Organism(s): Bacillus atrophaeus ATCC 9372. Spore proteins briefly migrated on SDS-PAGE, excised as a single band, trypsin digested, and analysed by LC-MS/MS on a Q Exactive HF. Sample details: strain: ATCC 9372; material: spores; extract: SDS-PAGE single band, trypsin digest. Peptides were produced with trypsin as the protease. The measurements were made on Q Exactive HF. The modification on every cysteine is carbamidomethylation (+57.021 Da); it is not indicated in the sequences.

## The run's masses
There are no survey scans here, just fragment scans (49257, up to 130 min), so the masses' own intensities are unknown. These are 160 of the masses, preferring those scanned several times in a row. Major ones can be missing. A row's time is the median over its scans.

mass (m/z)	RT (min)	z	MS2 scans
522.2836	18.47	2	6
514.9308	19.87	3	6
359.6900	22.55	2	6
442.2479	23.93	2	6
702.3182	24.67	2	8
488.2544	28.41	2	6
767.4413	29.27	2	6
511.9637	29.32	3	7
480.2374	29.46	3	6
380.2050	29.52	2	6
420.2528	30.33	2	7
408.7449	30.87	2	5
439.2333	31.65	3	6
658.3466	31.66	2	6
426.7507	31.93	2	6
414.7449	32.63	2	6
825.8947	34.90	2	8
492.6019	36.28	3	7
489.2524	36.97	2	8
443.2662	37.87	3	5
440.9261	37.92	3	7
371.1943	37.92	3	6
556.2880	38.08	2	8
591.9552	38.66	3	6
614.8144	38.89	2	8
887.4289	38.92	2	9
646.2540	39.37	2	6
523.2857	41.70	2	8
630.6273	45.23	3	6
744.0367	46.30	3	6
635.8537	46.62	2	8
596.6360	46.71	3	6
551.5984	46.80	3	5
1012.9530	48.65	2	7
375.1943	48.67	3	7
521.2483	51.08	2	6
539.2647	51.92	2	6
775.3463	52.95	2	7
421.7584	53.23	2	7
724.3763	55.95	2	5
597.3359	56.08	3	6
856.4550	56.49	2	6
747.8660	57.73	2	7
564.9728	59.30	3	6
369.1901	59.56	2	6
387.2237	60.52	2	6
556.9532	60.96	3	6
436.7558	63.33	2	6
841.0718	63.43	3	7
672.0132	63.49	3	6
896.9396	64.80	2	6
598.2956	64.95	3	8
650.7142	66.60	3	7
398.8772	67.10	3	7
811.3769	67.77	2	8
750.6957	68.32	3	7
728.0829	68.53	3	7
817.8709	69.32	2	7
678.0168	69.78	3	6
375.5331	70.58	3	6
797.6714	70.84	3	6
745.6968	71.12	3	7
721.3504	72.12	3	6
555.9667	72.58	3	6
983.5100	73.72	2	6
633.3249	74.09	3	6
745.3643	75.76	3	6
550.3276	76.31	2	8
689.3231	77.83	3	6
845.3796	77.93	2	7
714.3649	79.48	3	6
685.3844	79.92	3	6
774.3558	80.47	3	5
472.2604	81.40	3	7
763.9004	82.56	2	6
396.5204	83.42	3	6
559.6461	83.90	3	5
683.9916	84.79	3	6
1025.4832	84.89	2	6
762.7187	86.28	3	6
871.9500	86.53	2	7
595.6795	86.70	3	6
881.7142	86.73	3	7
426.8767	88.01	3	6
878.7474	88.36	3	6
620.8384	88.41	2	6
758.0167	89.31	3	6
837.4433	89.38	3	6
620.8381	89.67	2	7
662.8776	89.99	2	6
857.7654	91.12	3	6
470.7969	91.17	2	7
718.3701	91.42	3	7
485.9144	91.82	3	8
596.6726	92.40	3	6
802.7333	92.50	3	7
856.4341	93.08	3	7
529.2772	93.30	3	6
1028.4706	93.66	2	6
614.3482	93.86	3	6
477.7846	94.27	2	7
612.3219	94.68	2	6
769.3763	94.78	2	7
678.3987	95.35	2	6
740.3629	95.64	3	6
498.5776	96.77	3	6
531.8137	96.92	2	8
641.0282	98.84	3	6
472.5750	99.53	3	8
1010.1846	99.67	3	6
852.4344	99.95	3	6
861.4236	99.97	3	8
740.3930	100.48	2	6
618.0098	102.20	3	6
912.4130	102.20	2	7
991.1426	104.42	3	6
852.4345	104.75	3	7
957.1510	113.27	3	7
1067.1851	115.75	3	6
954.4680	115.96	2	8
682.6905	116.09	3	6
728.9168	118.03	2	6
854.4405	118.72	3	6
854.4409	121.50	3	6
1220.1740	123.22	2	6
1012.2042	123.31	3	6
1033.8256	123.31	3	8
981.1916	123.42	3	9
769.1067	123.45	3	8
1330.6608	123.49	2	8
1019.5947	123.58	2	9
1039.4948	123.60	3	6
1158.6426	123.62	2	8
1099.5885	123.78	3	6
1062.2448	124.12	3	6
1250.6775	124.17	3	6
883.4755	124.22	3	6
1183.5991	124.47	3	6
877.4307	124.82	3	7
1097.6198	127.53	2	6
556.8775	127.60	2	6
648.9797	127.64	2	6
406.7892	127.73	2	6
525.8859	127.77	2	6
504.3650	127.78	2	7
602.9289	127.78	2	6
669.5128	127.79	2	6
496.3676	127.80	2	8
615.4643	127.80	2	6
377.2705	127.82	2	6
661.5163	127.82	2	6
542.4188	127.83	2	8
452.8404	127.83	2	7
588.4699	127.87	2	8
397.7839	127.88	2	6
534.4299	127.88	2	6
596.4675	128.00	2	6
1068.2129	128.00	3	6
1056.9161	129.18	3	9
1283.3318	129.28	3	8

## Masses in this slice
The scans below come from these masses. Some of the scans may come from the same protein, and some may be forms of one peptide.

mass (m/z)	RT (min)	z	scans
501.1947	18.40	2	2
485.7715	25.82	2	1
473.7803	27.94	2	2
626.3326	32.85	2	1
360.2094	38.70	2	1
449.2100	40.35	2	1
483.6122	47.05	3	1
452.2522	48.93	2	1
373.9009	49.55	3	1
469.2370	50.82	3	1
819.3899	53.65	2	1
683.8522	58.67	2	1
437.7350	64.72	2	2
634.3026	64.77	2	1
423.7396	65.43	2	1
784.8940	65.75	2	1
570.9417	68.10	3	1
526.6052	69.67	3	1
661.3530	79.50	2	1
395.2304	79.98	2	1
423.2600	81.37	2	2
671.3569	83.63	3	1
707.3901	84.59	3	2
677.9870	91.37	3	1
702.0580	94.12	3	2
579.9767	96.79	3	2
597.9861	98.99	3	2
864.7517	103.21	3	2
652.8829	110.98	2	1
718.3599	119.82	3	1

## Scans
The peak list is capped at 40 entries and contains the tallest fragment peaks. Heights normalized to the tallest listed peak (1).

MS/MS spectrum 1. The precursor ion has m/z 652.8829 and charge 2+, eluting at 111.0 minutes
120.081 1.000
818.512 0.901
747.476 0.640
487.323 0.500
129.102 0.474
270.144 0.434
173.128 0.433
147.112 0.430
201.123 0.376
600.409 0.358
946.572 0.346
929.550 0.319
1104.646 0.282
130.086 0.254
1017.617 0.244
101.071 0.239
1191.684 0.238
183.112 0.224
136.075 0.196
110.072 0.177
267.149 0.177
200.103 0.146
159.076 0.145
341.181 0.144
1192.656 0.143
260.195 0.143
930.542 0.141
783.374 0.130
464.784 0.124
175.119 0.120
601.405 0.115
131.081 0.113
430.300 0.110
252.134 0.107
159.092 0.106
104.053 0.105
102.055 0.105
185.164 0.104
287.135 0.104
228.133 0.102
Marked peaks:
147.112: y1
260.195: y2
430.300: y4
487.323: y5
600.409: y6
747.476: y7
818.512: y8
946.572: y9
1017.617: y10
1104.646: y11
1191.684: y12
201.123: b2
129.102: y1-H2O
130.086: y1-NH3
929.550: y9-NH3
183.112: b2-H2O
270.144: b3-H2O
341.181: b4-H2O
173.128: a2
131.081: internal-SA-CO
159.076: internal-SA
200.103: internal-AQ
228.133: internal-IGG
287.135: internal-SAQ
101.071: Q immonium
120.081: F immonium
Likeliest peptide: LSSAQAFIGGLLK
Confidence in the match: confident, 99%
From: YviA (BATR1942_15635, A0ABM5M1G6)

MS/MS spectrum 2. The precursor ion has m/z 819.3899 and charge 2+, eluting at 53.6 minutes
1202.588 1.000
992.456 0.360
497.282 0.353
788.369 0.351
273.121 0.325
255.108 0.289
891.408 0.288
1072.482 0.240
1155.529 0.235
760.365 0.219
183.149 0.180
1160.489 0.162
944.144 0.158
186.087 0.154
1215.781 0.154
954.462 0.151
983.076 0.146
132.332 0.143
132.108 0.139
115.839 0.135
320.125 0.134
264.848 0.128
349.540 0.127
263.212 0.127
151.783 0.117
Marked peaks:
760.365: y7
891.408: y8
992.456: y9
1202.588: y11
186.087: b2
273.121: b3
255.108: b3-H2O
320.125: internal-TMS
Likeliest peptide: ANSYPITMSGGQQQR
Confidence in the match: fairly confident, 90%
From: ABC transporter ATP-binding protein (BATR1942_20565, A0ABN3ZKC2)

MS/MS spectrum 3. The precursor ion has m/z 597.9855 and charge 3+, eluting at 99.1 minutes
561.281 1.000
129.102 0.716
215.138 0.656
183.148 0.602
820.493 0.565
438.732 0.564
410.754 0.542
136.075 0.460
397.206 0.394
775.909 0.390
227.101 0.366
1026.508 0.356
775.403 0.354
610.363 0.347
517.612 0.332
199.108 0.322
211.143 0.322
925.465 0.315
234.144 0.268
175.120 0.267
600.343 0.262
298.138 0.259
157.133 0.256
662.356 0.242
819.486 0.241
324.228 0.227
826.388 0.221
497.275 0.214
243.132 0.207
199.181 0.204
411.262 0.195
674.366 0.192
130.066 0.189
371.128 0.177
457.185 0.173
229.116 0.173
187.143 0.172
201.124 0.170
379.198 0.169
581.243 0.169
Marked peaks:
175.120: y1
561.281: y5
674.366: y6
925.465: y9
1026.508: y10
662.356: y13++
775.403: y15++
243.132: b2
215.138: a2
298.138: internal-PEA
775.909: y15++ isotope
Likeliest peptide: LEPEALLTGHGIPMTGR
Confidence in the match: fairly confident, 90%
From: Metal-dependent hydrolase (BATR1942_01415, A0ABM5LTS1)

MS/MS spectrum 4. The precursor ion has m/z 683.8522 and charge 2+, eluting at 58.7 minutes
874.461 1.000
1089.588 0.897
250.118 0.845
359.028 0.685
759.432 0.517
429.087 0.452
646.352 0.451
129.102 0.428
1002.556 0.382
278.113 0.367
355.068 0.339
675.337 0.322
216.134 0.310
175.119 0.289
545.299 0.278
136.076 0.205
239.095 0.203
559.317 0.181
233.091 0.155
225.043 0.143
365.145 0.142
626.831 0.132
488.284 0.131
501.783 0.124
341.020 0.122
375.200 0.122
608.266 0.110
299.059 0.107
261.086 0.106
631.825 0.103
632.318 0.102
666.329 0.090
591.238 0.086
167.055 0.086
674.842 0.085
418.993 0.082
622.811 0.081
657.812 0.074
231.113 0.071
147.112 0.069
Marked peaks:
175.119: y1
375.200: y3
488.284: y4
559.317: y5
646.352: y6
759.432: y7
874.461: y8
1002.556: y9
501.783: y9++
1089.588: y10
545.299: y10++
626.831: y11++
278.113: b2
365.145: b3
608.266: b5
261.086: b2-NH3
591.238: b5-NH3
250.118: a2
674.842: parent-H2O++
675.337: parent-NH3++
216.134: internal-SK
136.076: Y immonium
Likeliest peptide: NYSKDLSALAER
Confidence in the match: confident, 99%
From: Metal-dependent hydrolase (BATR1942_01415, A0ABM5LTS1)

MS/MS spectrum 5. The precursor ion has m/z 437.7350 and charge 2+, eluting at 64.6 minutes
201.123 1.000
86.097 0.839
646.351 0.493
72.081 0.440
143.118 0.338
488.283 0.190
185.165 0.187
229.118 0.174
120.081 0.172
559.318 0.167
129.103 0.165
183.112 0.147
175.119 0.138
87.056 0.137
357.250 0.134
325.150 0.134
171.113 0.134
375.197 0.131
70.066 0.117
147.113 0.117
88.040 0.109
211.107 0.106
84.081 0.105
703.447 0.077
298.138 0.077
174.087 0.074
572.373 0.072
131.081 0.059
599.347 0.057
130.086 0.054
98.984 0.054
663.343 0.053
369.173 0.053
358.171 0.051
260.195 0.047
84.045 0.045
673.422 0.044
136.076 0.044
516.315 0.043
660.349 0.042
Relative to scan 4, the neutral mass is about 492.23 Da lighter. Recurring here: that scan's y1, y3, y4, y5 and y6.
Marked peaks:
175.119: y1
375.197: y3
488.283: y4
559.318: y5
646.351: y6
229.118: b2
358.171: y3-NH3
211.107: b2-H2O
298.138: b3-H2O
369.173: b4-H2O
88.040: a1
201.123: a2
84.045: E-H2O immonium
86.097: L/I immonium
Likeliest peptide: DLSALAER
Confidence in the match: confident, 99%
From: Metal-dependent hydrolase (BATR1942_01415, A0ABM5LTS1)

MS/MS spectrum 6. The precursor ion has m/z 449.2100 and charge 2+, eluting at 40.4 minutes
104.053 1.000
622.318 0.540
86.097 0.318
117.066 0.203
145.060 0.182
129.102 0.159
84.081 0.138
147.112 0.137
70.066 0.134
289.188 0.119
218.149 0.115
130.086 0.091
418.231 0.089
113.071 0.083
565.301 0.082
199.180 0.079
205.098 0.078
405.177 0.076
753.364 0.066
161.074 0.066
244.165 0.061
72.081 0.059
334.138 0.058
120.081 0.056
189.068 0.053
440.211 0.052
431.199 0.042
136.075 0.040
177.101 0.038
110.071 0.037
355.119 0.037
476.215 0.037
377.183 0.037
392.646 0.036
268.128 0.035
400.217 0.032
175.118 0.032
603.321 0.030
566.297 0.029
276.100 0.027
Marked peaks:
147.112: y1
218.149: y2
289.188: y3
418.231: y4
565.301: y5
622.318: y6
753.364: y7
377.183: y7++
145.060: b2
276.100: b3
129.102: y1-H2O
130.086: y1-NH3
400.217: y4-H2O
117.066: a2
161.074: internal-GM-CO
177.101: internal-GF-CO
189.068: internal-GM
205.098: internal-GF
334.138: internal-GFE
405.177: internal-GFEA
84.081: K-NH3 immonium
104.053: M immonium
120.081: F immonium
Likeliest peptide: SGMGFEAAK
Confidence in the match: confident, 99%
From: Metal-dependent hydrolase (BATR1942_01415, A0ABM5LTS1)

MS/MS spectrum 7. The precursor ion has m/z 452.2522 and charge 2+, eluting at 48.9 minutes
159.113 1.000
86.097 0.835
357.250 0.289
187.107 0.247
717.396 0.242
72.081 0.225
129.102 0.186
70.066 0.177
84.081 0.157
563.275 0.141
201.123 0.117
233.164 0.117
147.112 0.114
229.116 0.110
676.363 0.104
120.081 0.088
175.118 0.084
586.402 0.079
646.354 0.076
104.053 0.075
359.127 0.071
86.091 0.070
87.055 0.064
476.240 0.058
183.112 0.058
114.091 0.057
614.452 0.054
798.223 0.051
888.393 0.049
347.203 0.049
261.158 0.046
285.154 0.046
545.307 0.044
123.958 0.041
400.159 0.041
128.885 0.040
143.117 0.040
Marked peaks:
147.112: y1
357.250: y3
545.307: y5
646.354: y6
717.396: y7
187.107: b2
129.102: y1-H2O
159.113: a2
70.066: P immonium
72.081: V immonium
84.081: K-NH3 immonium
86.097: L/I immonium
104.053: M immonium
Likeliest peptide: SVATGMPLK
Confidence in the match: confident, 99%
From: Tyrosine--tRNA ligase (tyrS, A0ABM5M2F1)

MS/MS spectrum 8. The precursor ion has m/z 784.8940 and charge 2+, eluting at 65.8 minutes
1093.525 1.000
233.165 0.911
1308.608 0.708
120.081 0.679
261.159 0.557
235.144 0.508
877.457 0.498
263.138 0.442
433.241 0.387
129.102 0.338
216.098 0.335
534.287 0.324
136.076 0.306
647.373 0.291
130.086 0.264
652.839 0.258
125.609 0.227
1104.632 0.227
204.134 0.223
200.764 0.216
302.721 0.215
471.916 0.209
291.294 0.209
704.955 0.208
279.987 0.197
Marked peaks:
433.241: y4
534.287: y5
647.373: y6
877.457: y8
1093.525: y10
1308.608: y12
261.159: b2
129.102: y1-H2O
130.086: y1-NH3
233.165: a2
216.098: internal-SQ
120.081: F immonium
Likeliest peptide: LFSQSETELTGQTK
Confidence in the match: fairly confident, 90%
From: Factor required for cytochrome c synthesis (BATR1942_09450, A0ABM5LYL7)

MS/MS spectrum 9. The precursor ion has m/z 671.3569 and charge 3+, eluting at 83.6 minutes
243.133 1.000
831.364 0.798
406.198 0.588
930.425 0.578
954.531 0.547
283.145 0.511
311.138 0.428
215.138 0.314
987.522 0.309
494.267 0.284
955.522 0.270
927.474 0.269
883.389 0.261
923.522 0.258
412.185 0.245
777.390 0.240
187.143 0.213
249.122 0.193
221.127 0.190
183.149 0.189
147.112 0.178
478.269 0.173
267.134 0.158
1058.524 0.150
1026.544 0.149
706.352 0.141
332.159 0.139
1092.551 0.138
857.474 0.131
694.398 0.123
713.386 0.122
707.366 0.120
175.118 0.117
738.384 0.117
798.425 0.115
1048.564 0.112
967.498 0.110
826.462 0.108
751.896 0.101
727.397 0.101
Marked peaks:
147.112: y1
857.474: y7
954.531: y8
831.364: b7
930.425: b8
1058.524: b9
751.896: b13++
249.122: b4-NH3++
332.159: internal-PYA
Likeliest peptide: DRLEGMEVKPYALYVTK
Confidence in the match: fairly confident, 90%
From: DNA topoisomerase 3 (topB, A0ABM5M4I6)

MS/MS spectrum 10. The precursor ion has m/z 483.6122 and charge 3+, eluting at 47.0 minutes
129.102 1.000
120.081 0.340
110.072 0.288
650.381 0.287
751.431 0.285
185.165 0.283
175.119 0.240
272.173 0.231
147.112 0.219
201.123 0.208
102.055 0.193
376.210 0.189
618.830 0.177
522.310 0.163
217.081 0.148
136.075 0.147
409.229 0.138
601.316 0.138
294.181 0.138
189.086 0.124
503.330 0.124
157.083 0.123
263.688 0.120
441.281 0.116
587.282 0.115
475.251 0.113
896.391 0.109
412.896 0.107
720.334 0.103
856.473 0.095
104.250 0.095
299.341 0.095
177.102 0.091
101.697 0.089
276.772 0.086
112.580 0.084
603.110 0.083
Marked peaks:
175.119: y1
272.173: y2
409.229: y3
522.310: y4
650.381: y6
751.431: y7
376.210: y7++
618.830: y11++
412.896: y11+++
856.473: b8
185.165: a2
102.055: E immonium
110.072: H immonium
Likeliest peptide: LVKDLETGALHPR
Confidence in the match: confident, 99%
From: Tyrosine--tRNA ligase (tyrS, A0ABM5M2F1)

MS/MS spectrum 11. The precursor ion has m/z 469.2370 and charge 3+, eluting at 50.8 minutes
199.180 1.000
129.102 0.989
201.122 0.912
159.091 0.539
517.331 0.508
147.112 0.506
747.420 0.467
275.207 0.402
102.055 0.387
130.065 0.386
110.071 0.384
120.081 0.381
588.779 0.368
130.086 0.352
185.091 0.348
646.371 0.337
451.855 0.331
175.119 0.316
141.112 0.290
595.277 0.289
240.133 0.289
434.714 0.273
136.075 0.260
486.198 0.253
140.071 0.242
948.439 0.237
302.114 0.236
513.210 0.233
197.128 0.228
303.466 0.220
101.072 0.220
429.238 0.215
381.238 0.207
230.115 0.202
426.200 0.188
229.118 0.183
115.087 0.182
Marked peaks:
147.112: y1
275.207: y2
517.331: y4
646.371: y5
747.420: y6
230.115: b2
129.102: y1-H2O
130.086: y1-NH3
429.238: y7-H2O++
513.210: b4-H2O
101.072: a1
102.055: E immonium
159.091: W immonium
Likeliest peptide: QTDWQTEIEKK
Confidence in the match: confident, 99%
From: DUF86 domain-containing protein (BATR1942_13975, A0ABM5M0P5)

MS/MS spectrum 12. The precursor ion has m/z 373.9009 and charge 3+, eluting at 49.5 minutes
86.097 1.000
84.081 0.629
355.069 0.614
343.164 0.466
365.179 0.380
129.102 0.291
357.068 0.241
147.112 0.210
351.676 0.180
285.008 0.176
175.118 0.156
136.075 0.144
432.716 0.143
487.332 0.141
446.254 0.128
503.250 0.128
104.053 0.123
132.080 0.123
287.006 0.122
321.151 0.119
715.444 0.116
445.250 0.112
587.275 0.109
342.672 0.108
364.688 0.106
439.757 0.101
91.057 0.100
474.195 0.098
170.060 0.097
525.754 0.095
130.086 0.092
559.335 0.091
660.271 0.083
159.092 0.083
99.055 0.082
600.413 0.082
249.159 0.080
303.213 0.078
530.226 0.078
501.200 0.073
Marked peaks:
175.118: y1
303.213: y2
487.332: y4
600.413: y5
715.444: y6
439.757: y7++
503.250: b4-NH3
84.081: K-NH3 immonium
86.097: L/I immonium
136.075: Y immonium
Likeliest peptide: KLYDLIAKR
Confidence in the match: confident, 99%
From: DNA topoisomerase 3 (topB, A0ABM5M4I6)

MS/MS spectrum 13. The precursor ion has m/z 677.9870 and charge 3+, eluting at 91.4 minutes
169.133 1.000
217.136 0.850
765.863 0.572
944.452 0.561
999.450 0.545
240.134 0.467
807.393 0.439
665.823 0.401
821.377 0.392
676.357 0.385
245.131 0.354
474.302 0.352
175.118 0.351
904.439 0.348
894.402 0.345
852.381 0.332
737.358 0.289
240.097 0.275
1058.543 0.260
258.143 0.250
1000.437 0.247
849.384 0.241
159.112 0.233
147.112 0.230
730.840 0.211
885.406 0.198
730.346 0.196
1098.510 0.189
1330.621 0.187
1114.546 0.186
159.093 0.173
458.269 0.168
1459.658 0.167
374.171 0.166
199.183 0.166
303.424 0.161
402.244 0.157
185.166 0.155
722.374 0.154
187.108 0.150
Marked peaks:
175.118: y1
474.302: y4
676.357: y6
807.393: y7
944.452: y8
1114.546: y10
1330.621: y12
665.823: y12++
1459.658: y13
730.346: y13++
765.863: y14++
894.402: y16++
245.131: b2
374.171: b3
821.377: y15-NH3++
885.406: y16-H2O++
217.136: a2
Likeliest peptide: LMEQAESEGLHMSDVLSR
Confidence in the match: confident, 99%
From: ATP-binding SNF2 helicase or protein kinase (BATR1942_16070, A0ABM5M250)

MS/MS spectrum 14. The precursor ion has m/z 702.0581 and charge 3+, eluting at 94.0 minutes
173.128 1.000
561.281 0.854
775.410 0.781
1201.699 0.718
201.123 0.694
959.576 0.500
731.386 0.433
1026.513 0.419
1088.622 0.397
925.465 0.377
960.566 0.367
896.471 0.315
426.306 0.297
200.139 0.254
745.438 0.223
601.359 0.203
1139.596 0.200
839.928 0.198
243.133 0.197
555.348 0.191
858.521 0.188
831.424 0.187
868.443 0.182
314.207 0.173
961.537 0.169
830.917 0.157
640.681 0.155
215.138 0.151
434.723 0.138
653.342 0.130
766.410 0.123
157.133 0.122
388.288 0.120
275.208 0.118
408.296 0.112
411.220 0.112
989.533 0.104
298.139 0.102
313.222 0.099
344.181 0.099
Against scan 3, the neutral mass is about 312.22 Da heavier. The peaks in common include that scan's y5, y9, y10 and y15++. Moved by the same mass: scan 3's b2 to 555.348 (b5 here).
Marked peaks:
561.281: y5
731.386: y7
868.443: y8
434.723: y8++
925.465: y9
1026.513: y10
1139.596: y11
775.410: y15++
839.928: y16++
896.471: y17++
640.681: y18+++
313.222: b3
426.306: b4
555.348: b5
766.410: y15-H2O++
830.917: y16-H2O++
831.424: y16-NH3++
408.296: b4-H2O
157.133: a2
200.139: internal-AK
215.138: internal-LT
243.133: internal-LE
298.139: internal-PEA
411.220: internal-PEAL
Likeliest peptide: IAKLEPEALLTGHGIPMTGR
Confidence in the match: fairly confident, 90%
From: Metal-dependent hydrolase (BATR1942_01415, A0ABM5LTS1)
Probable second peptide in the scan: TVLETIELDIKK, charge 2, m/z 701.41; its peaks: b2 201.123, y2 275.208, b3 314.207, y3 388.288, y6 745.438, y7 858.521, y8 959.576, y9 1088.622, y10 1201.699

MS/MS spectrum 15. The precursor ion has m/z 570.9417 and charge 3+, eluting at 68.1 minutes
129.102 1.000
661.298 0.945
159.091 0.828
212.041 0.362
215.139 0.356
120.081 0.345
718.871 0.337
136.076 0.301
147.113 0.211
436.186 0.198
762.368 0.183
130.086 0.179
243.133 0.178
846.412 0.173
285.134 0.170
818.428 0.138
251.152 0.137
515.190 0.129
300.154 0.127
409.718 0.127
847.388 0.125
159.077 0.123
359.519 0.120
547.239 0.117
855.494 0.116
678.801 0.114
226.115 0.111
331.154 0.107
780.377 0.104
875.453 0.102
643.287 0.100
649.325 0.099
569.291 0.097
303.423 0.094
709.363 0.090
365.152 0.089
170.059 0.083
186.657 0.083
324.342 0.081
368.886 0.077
Marked peaks:
147.113: y1
436.186: y3
661.298: y5
331.154: y5++
243.133: b2
129.102: y1-H2O
130.086: y1-NH3
643.287: y5-H2O
709.363: b6-H2O
215.139: a2
251.152: internal-IH
285.134: internal-HF
515.190: internal-PQCE
120.081: F immonium
159.091: W immonium
Likeliest peptide: ELIHFSHWPQCEK
Confidence in the match: fairly confident, 90%
From: CorA-type Mg(2+) transporter (BATR1942_10685, A0ABM5LZ87)

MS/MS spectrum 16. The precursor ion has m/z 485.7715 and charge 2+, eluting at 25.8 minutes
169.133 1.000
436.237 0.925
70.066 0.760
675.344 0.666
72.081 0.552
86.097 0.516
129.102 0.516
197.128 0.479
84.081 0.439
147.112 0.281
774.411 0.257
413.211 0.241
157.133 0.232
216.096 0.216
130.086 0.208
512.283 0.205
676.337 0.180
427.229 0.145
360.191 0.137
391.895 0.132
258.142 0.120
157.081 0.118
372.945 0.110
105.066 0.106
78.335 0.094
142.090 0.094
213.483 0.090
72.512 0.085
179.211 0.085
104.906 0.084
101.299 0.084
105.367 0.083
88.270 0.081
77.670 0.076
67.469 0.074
Marked peaks:
147.112: y1
413.211: y3
512.283: y4
675.344: y5
774.411: y6
436.237: y7++
197.128: b2
129.102: y1-H2O
130.086: y1-NH3
258.142: y2-H2O
427.229: y7-H2O++
169.133: a2
360.191: internal-PVY
70.066: P immonium
72.081: V immonium
84.081: K-NH3 immonium
Likeliest peptide: VPVYVHEK
Confidence in the match: confident, 99%
From: Metal-dependent hydrolase (BATR1942_01415, A0ABM5LTS1)

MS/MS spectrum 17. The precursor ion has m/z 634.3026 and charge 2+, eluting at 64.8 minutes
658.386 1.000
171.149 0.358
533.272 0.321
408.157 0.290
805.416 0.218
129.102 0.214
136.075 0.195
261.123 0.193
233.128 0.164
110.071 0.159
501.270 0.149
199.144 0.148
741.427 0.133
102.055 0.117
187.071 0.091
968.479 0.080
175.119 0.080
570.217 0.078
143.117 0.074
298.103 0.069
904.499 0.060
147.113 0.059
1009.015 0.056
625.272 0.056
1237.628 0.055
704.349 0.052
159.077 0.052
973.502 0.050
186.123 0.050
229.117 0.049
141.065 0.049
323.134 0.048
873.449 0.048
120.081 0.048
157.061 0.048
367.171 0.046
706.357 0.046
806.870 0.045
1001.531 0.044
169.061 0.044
Marked peaks:
175.119: y1
658.386: y6
805.416: y7
968.479: y8
533.272: y9++
741.427: y7-CH4SO
501.270: y9-CH4SO++
408.157: internal-PYM(ox)
136.075: Y immonium
Likeliest peptide: SDPYM(ox)PLSSVR
Confidence in the match: confident, 99%
From: Metal-dependent hydrolase (BATR1942_01415, A0ABM5LTS1)

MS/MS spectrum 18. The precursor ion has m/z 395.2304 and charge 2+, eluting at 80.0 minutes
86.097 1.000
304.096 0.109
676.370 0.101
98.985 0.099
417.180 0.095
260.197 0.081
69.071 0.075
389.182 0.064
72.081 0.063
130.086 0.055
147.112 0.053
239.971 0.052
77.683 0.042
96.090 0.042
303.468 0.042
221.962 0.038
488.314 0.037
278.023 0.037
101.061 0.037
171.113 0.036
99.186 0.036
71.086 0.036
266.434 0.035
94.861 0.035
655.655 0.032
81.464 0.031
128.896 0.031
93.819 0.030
Marked peaks:
147.112: y1
260.197: y2
676.370: y6
171.113: b2
417.180: b4
130.086: y1-NH3
304.096: internal-GMD
86.097: L/I immonium
Likeliest peptide: IGMDILK
Confidence in the match: confident, 99%
From: ABC transporter ATP-binding protein (BATR1942_20565, A0ABN3ZKC2)

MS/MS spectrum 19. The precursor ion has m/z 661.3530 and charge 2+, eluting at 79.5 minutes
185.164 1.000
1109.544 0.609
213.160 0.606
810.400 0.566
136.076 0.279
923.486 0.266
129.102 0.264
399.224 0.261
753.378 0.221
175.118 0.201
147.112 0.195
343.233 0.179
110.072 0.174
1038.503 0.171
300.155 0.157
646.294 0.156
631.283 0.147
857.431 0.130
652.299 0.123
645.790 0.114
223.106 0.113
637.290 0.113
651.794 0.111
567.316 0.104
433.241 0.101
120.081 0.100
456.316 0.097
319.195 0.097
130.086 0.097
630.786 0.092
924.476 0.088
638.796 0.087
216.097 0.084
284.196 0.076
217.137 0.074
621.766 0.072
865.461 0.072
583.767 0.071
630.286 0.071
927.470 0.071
Marked peaks:
147.112: y1
319.195: y3
567.316: y5
753.378: y7
810.400: y8
923.486: y9
1038.503: y10
1109.544: y11
213.160: b2
284.196: b3
399.224: b4
129.102: y1-H2O
130.086: y1-NH3
185.164: a2
300.155: internal-IAD
120.081: F immonium
Likeliest peptide: VIADIGGETFTAK
Confidence in the match: confident, 99%
From: DNA topoisomerase 3 (topB, A0ABM5M4I6)

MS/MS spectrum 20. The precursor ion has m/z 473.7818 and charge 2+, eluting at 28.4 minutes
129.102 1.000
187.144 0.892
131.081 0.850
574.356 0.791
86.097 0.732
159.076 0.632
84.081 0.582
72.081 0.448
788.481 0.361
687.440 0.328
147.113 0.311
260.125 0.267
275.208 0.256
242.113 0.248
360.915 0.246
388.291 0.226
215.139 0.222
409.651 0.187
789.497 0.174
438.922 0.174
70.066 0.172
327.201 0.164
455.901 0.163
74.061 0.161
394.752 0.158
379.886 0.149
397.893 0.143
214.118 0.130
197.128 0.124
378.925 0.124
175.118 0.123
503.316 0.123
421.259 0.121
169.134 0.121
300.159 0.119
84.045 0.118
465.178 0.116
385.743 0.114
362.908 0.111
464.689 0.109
Marked peaks:
147.113: y1
275.208: y2
388.291: y3
503.316: y4
574.356: y5
687.440: y6
788.481: y7
394.752: y7++
159.076: b2
260.125: b3
129.102: y1-H2O
385.743: y7-H2O++
421.259: y8-H2O++
242.113: b3-H2O
131.081: a2
187.144: internal-TI-CO
197.128: internal-TI-H2O
215.139: internal-TI
74.061: T immonium
84.081: K-NH3 immonium
86.097: L/I immonium
Likeliest peptide: SATIADLKK
Confidence in the match: confident, 99%
From: DNA topoisomerase 3 (topB, A0ABM5M4I6)

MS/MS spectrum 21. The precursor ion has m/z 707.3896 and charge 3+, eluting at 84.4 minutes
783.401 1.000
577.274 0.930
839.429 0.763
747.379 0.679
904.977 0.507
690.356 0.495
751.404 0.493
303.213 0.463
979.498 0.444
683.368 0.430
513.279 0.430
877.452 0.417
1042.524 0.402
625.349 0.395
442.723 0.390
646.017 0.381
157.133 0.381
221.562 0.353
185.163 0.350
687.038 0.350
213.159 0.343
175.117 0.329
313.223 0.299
Against scan 14, this peptide measures about 15.99 Da heavier. The peaks in common include scan 14's b3. Moved by the same mass, divided by the ion's charge: scan 14's y5 to 577.274, y7 to 747.379, y8++ to 442.723, y15++ to 783.401, y18+++ to 646.017.
Marked peaks:
175.117: y1
577.274: y5
690.356: y6
747.379: y7
442.723: y8++
783.401: y15++
646.017: y18+++
313.223: b3
513.279: y5-CH4SO
751.404: y15-CH4SO++
157.133: a2
625.349: internal-PEALLT
Likeliest peptide: IAKLEPEALLTGHGIPM(ox)TGR
Confidence in the match: fairly confident, 90%
From: Metal-dependent hydrolase (BATR1942_01415, A0ABM5LTS1)

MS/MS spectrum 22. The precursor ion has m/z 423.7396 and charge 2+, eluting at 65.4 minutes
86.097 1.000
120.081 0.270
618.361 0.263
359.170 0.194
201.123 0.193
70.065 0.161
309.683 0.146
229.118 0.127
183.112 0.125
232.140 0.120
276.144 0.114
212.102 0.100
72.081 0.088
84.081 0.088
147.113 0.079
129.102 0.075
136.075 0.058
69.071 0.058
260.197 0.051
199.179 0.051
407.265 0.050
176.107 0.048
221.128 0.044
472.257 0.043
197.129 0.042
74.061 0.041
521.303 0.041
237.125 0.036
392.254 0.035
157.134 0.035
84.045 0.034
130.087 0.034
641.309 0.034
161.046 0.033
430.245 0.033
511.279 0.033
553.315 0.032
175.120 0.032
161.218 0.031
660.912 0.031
Marked peaks:
147.113: y1
260.197: y2
407.265: y3
521.303: y4
618.361: y5
309.683: y5++
229.118: b2
129.102: y1-H2O
130.087: y1-NH3
201.123: a2
212.102: internal-PN
359.170: internal-PNF
472.257: internal-PNFI
70.065: P immonium
84.081: K-NH3 immonium
86.097: L/I immonium
120.081: F immonium
Likeliest peptide: IDPNFIK
Confidence in the match: confident, 99%
From: ATP-binding SNF2 helicase or protein kinase (BATR1942_16070, A0ABM5M250)

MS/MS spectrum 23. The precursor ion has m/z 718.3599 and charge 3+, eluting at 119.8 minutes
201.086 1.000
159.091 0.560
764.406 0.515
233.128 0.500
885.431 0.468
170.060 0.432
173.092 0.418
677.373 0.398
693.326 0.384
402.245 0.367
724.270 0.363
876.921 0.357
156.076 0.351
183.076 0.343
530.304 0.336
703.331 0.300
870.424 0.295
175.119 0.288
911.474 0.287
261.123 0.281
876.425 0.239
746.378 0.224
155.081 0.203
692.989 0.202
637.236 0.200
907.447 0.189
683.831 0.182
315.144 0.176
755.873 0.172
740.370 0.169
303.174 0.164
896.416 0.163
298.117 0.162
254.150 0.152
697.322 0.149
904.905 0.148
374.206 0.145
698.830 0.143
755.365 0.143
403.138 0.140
Marked peaks: -
Likeliest peptide: no reliable match

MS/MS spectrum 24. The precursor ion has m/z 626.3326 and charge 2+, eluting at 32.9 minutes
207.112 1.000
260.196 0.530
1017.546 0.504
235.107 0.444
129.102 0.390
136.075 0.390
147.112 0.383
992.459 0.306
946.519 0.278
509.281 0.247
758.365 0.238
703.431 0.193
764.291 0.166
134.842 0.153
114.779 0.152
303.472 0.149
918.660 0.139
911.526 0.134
Marked peaks:
147.112: y1
260.196: y2
703.431: y6
946.519: y8
1017.546: y9
509.281: y9++
235.107: b2
992.459: b9
129.102: y1-H2O
207.112: a2
136.075: Y immonium
Likeliest peptide: AYANETVKDIK
Confidence in the match: confident, 99%
From: DNA topoisomerase 3 (topB, A0ABM5M4I6)

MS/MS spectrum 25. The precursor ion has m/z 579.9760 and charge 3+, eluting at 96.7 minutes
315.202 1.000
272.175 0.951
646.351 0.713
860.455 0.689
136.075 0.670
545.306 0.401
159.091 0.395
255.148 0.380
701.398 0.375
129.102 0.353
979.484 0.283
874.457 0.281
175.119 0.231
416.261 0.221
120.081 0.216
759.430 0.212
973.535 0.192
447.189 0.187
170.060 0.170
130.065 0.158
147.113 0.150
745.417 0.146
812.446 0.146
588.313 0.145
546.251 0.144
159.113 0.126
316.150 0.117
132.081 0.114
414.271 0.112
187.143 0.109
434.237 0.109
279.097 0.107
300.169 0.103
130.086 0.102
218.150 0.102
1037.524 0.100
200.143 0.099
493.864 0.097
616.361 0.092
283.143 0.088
Marked peaks:
175.119: y1
416.261: y3
545.306: y4
646.351: y5
759.430: y6
874.457: y7
1037.524: y8
434.237: b4
588.313: b6
701.398: b7
979.484: b9
546.251: internal-PGLYD
120.081: F immonium
136.075: Y immonium
Likeliest peptide: KSFAPGLYDLTELQR
Confidence in the match: confident, 99%
From: DNA topoisomerase 3 (topB, A0ABM5M4I6)

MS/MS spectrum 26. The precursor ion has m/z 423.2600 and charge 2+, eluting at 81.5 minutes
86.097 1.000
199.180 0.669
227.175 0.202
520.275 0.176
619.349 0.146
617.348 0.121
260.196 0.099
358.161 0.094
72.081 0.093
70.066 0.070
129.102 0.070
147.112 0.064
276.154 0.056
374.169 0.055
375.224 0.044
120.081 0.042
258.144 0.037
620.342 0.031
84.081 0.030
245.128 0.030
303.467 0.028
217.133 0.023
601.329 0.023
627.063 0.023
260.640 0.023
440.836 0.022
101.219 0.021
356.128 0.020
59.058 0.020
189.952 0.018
Marked peaks:
147.112: y1
276.154: y2
520.275: y4
260.640: y4++
619.349: y5
227.175: b2
129.102: y1-H2O
258.144: y2-H2O
601.329: y5-H2O
199.180: a2
217.133: internal-PF-CO
245.128: internal-PF
374.169: internal-PFE
70.066: P immonium
72.081: V immonium
84.081: K-NH3 immonium
86.097: L/I immonium
120.081: F immonium
Likeliest peptide: LIVPFEK
Confidence in the match: fairly confident, 95%
From: YviA (BATR1942_15635, A0ABM5M1G6)

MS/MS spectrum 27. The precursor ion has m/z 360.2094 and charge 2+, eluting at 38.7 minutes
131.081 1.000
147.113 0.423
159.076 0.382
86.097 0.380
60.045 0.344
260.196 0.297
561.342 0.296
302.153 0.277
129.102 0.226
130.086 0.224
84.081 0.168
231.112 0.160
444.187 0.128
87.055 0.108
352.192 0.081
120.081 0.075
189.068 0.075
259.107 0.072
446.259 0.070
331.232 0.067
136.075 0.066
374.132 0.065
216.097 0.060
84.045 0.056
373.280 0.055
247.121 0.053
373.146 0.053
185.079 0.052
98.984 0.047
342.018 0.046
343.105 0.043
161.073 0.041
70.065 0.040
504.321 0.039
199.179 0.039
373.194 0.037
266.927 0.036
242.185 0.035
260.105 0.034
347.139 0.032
Marked peaks:
147.113: y1
260.196: y2
373.280: y3
504.321: y4
561.342: y5
159.076: b2
216.097: b3
347.139: b4
129.102: y1-H2O
130.086: y1-NH3
242.185: y2-H2O
60.045: a1
131.081: a2
161.073: internal-GM-CO
189.068: internal-GM
260.105: internal-AGM
302.153: internal-GMI
84.081: K-NH3 immonium
86.097: L/I immonium
Likeliest peptide: SAGMIIK
Confidence in the match: confident, 99%
From: Metal-dependent hydrolase (BATR1942_01415, A0ABM5LTS1)

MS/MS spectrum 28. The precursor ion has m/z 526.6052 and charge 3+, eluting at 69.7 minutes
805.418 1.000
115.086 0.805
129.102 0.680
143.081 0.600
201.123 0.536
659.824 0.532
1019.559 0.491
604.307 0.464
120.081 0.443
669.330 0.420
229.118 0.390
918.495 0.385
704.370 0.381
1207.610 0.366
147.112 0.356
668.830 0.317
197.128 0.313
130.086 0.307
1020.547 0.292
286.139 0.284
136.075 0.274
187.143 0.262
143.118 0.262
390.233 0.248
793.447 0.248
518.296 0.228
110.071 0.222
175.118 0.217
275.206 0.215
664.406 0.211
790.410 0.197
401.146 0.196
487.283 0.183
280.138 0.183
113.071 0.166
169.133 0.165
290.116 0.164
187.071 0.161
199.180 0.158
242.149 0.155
Marked peaks:
147.112: y1
275.206: y2
390.233: y3
518.296: y4
704.370: y5
805.418: y6
918.495: y7
1207.610: y10
604.307: y10++
668.830: y11++
143.081: b2
242.149: b3
129.102: y1-H2O
130.086: y1-NH3
659.824: y11-H2O++
115.086: a2
187.071: internal-EG
201.123: internal-VE-CO
229.118: internal-VE
286.139: internal-VEG
290.116: internal-GMT
669.330: y11++ isotope
Likeliest peptide: AAVEGMTLTWQDKK
Confidence in the match: confident, 99%
From: DNA topoisomerase 3 (topB, A0ABM5M4I6)

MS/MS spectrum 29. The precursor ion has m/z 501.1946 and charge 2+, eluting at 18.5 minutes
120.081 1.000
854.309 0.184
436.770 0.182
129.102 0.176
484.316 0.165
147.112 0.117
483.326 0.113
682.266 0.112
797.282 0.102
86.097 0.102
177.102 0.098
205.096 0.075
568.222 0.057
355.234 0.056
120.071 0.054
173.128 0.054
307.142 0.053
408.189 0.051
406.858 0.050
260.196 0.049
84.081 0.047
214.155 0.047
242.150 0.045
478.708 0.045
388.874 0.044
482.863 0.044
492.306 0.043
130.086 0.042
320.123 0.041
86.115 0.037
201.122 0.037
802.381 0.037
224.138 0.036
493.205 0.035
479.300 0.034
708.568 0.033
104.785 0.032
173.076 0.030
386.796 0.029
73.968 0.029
Marked peaks:
147.112: y1
307.142: y2
408.189: y3
568.222: y4
682.266: y5
797.282: y6
854.309: y7
205.096: b2
320.123: b3
129.102: y1-H2O
130.086: y1-NH3
177.102: a2
84.081: K-NH3 immonium
120.081: F immonium
Likeliest peptide: FGDNCTCK
Confidence in the match: confident, 99%
From: Metal-dependent hydrolase (BATR1942_01415, A0ABM5LTS1)

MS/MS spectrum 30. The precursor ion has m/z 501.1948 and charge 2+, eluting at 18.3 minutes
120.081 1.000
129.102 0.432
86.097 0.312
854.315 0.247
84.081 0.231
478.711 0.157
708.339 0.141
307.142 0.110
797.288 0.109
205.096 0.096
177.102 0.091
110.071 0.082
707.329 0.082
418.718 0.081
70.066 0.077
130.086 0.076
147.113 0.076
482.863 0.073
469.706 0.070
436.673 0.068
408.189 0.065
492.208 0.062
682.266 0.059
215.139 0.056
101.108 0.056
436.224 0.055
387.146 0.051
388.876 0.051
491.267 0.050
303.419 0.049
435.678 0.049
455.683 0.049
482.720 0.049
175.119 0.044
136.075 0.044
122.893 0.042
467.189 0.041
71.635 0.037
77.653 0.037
The same precursor as scan 29 and at about the same time. Shared peaks include that scan's b2, y1, y2, y3, y5, y6 and y7.
Marked peaks:
147.113: y1
307.142: y2
408.189: y3
682.266: y5
797.288: y6
854.315: y7
205.096: b2
129.102: y1-H2O
130.086: y1-NH3
177.102: a2
84.081: K-NH3 immonium
101.108: K immonium
120.081: F immonium
Likeliest peptide: FGDNCTCK
Confidence in the match: confident, 99%
From: Metal-dependent hydrolase (BATR1942_01415, A0ABM5LTS1)

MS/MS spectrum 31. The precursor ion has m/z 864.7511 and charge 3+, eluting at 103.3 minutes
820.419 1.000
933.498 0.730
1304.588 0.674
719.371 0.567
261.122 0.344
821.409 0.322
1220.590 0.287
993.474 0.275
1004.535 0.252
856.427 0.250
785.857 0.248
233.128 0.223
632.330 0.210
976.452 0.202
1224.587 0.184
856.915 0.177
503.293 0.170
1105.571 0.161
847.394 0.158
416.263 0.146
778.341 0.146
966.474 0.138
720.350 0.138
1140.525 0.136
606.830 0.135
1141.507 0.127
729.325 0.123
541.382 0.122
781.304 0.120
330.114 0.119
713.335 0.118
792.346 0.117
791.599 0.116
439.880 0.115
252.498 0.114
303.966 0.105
Marked peaks:
416.263: y3
503.293: y4
632.330: y5
719.371: y6
820.419: y7
933.498: y8
1004.535: y9
1105.571: y10
1220.590: y11
993.474: b9
1140.525: b10
976.452: b9-NH3
1224.587: b11-NH3
785.857: b14-H2O++
Likeliest peptide: QELHGPPAYFTMDTALTSESIQR
Confidence in the match: confident, 99%
From: Metal-dependent hydrolase (BATR1942_01415, A0ABM5LTS1)

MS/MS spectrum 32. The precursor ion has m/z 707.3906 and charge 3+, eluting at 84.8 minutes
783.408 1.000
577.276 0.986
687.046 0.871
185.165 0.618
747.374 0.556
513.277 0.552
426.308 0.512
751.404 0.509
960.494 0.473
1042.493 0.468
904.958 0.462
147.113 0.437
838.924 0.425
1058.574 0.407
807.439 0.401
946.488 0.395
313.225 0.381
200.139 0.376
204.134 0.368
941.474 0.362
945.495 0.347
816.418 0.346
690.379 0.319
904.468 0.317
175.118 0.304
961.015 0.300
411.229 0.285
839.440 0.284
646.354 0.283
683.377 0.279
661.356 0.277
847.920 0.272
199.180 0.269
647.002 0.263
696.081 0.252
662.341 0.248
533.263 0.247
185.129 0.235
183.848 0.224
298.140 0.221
The same precursor as scan 21 and at about the same time. Shared peaks include scan 21's b3, y1, y5, y7 and y15++.
Marked peaks:
175.118: y1
577.276: y5
747.374: y7
941.474: y9
1042.493: y10
783.408: y15++
847.920: y16++
904.468: y17++
185.129: b2
313.225: b3
426.308: b4
513.277: y5-CH4SO
661.356: y13-H2O++
751.404: y15-CH4SO++
838.924: y16-H2O++
298.140: internal-PEA
Likeliest peptide: IAKLEPEALLTGHGIPM(ox)TGR
Confidence in the match: fairly confident, 90%
From: Metal-dependent hydrolase (BATR1942_01415, A0ABM5LTS1)

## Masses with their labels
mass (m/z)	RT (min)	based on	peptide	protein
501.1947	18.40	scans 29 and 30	FGDNCTCK	Metal-dependent hydrolase (A0ABM5LTS1)
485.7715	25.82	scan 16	VPVYVHEK	Metal-dependent hydrolase (A0ABM5LTS1)
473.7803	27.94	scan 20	SATIADLKK	topB
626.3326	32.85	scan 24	AYANETVKDIK	topB
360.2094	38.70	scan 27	SAGMIIK	Metal-dependent hydrolase (A0ABM5LTS1)
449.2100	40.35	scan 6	SGMGFEAAK	Metal-dependent hydrolase (A0ABM5LTS1)
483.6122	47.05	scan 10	LVKDLETGALHPR	tyrS
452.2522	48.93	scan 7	SVATGMPLK	tyrS
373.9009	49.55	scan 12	KLYDLIAKR	topB
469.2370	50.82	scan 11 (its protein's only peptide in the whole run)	QTDWQTEIEKK	DUF86 domain-containing protein (A0ABM5M0P5) (rests on one peptide)
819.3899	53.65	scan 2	ANSYPITMSGGQQQR	ABC transporter ATP-binding protein (A0ABN3ZKC2)
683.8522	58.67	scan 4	NYSKDLSALAER	Metal-dependent hydrolase (A0ABM5LTS1)
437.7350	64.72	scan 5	DLSALAER	Metal-dependent hydrolase (A0ABM5LTS1)
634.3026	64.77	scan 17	SDPYM(ox)PLSSVR	Metal-dependent hydrolase (A0ABM5LTS1)
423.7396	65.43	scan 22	IDPNFIK	ATP-binding SNF2 helicase or protein kinase (A0ABM5M250)
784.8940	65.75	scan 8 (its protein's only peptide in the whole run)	LFSQSETELTGQTK	Factor required for cytochrome c synthesis (A0ABM5LYL7) (rests on one peptide)
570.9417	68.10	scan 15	ELIHFSHWPQCEK	CorA-type Mg(2+) transporter (A0ABM5LZ87)
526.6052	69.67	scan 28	AAVEGMTLTWQDKK	topB
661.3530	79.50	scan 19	VIADIGGETFTAK	topB
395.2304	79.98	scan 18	IGMDILK	ABC transporter ATP-binding protein (A0ABN3ZKC2)
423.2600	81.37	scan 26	LIVPFEK	YviA (A0ABM5M1G6)
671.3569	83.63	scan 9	DRLEGMEVKPYALYVTK	topB
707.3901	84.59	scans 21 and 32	IAKLEPEALLTGHGIPM(ox)TGR	Metal-dependent hydrolase (A0ABM5LTS1)
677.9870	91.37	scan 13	LMEQAESEGLHMSDVLSR	ATP-binding SNF2 helicase or protein kinase (A0ABM5M250)
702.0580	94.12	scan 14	IAKLEPEALLTGHGIPMTGR	Metal-dependent hydrolase (A0ABM5LTS1)
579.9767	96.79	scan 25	KSFAPGLYDLTELQR	topB
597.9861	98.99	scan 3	LEPEALLTGHGIPMTGR	Metal-dependent hydrolase (A0ABM5LTS1)
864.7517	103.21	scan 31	QELHGPPAYFTMDTALTSESIQR	Metal-dependent hydrolase (A0ABM5LTS1)
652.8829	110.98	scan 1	LSSAQAFIGGLLK	YviA (A0ABM5M1G6)
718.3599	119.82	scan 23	unlabelled	-

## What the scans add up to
- Scans 1 and 26: 2 peptides of YviA (BATR1942_15635, A0ABM5M1G6). These scans cover residues 172-184 and 195-201 of its 280 residues.
- Scans 2 and 18: 2 peptides of ABC transporter ATP-binding protein (BATR1942_20565, A0ABN3ZKC2). These scans cover residues 119-125 and 133-147 of its 249 residues.
- Scans 3, 4, 5, 6, 14, 16, 17, 21, 27, 29, 30, 31 and 32: 10 peptides of Metal-dependent hydrolase (BATR1942_01415, A0ABM5LTS1). These scans cover residues 2-21, 55-61, 67-74, 98-105 and 206-260 of its 265 residues.
- Scans 7 and 10: 2 peptides of Tyrosine--tRNA ligase (tyrS, A0ABM5M2F1). These scans cover residues 41-49 and 288-300 of its 414 residues.
- Scans 9, 12, 19, 20, 24, 25 and 28: 7 peptides of DNA topoisomerase 3 (topB, A0ABM5M4I6). These scans cover residues 219-232, 255-263, 267-281, 328-344, 386-394, 410-422 and 587-597 of its 728 residues.
- Scans 13 and 22: 2 peptides of ATP-binding SNF2 helicase or protein kinase (BATR1942_16070, A0ABM5M250). These scans cover residues 364-370 and 375-392 of its 924 residues.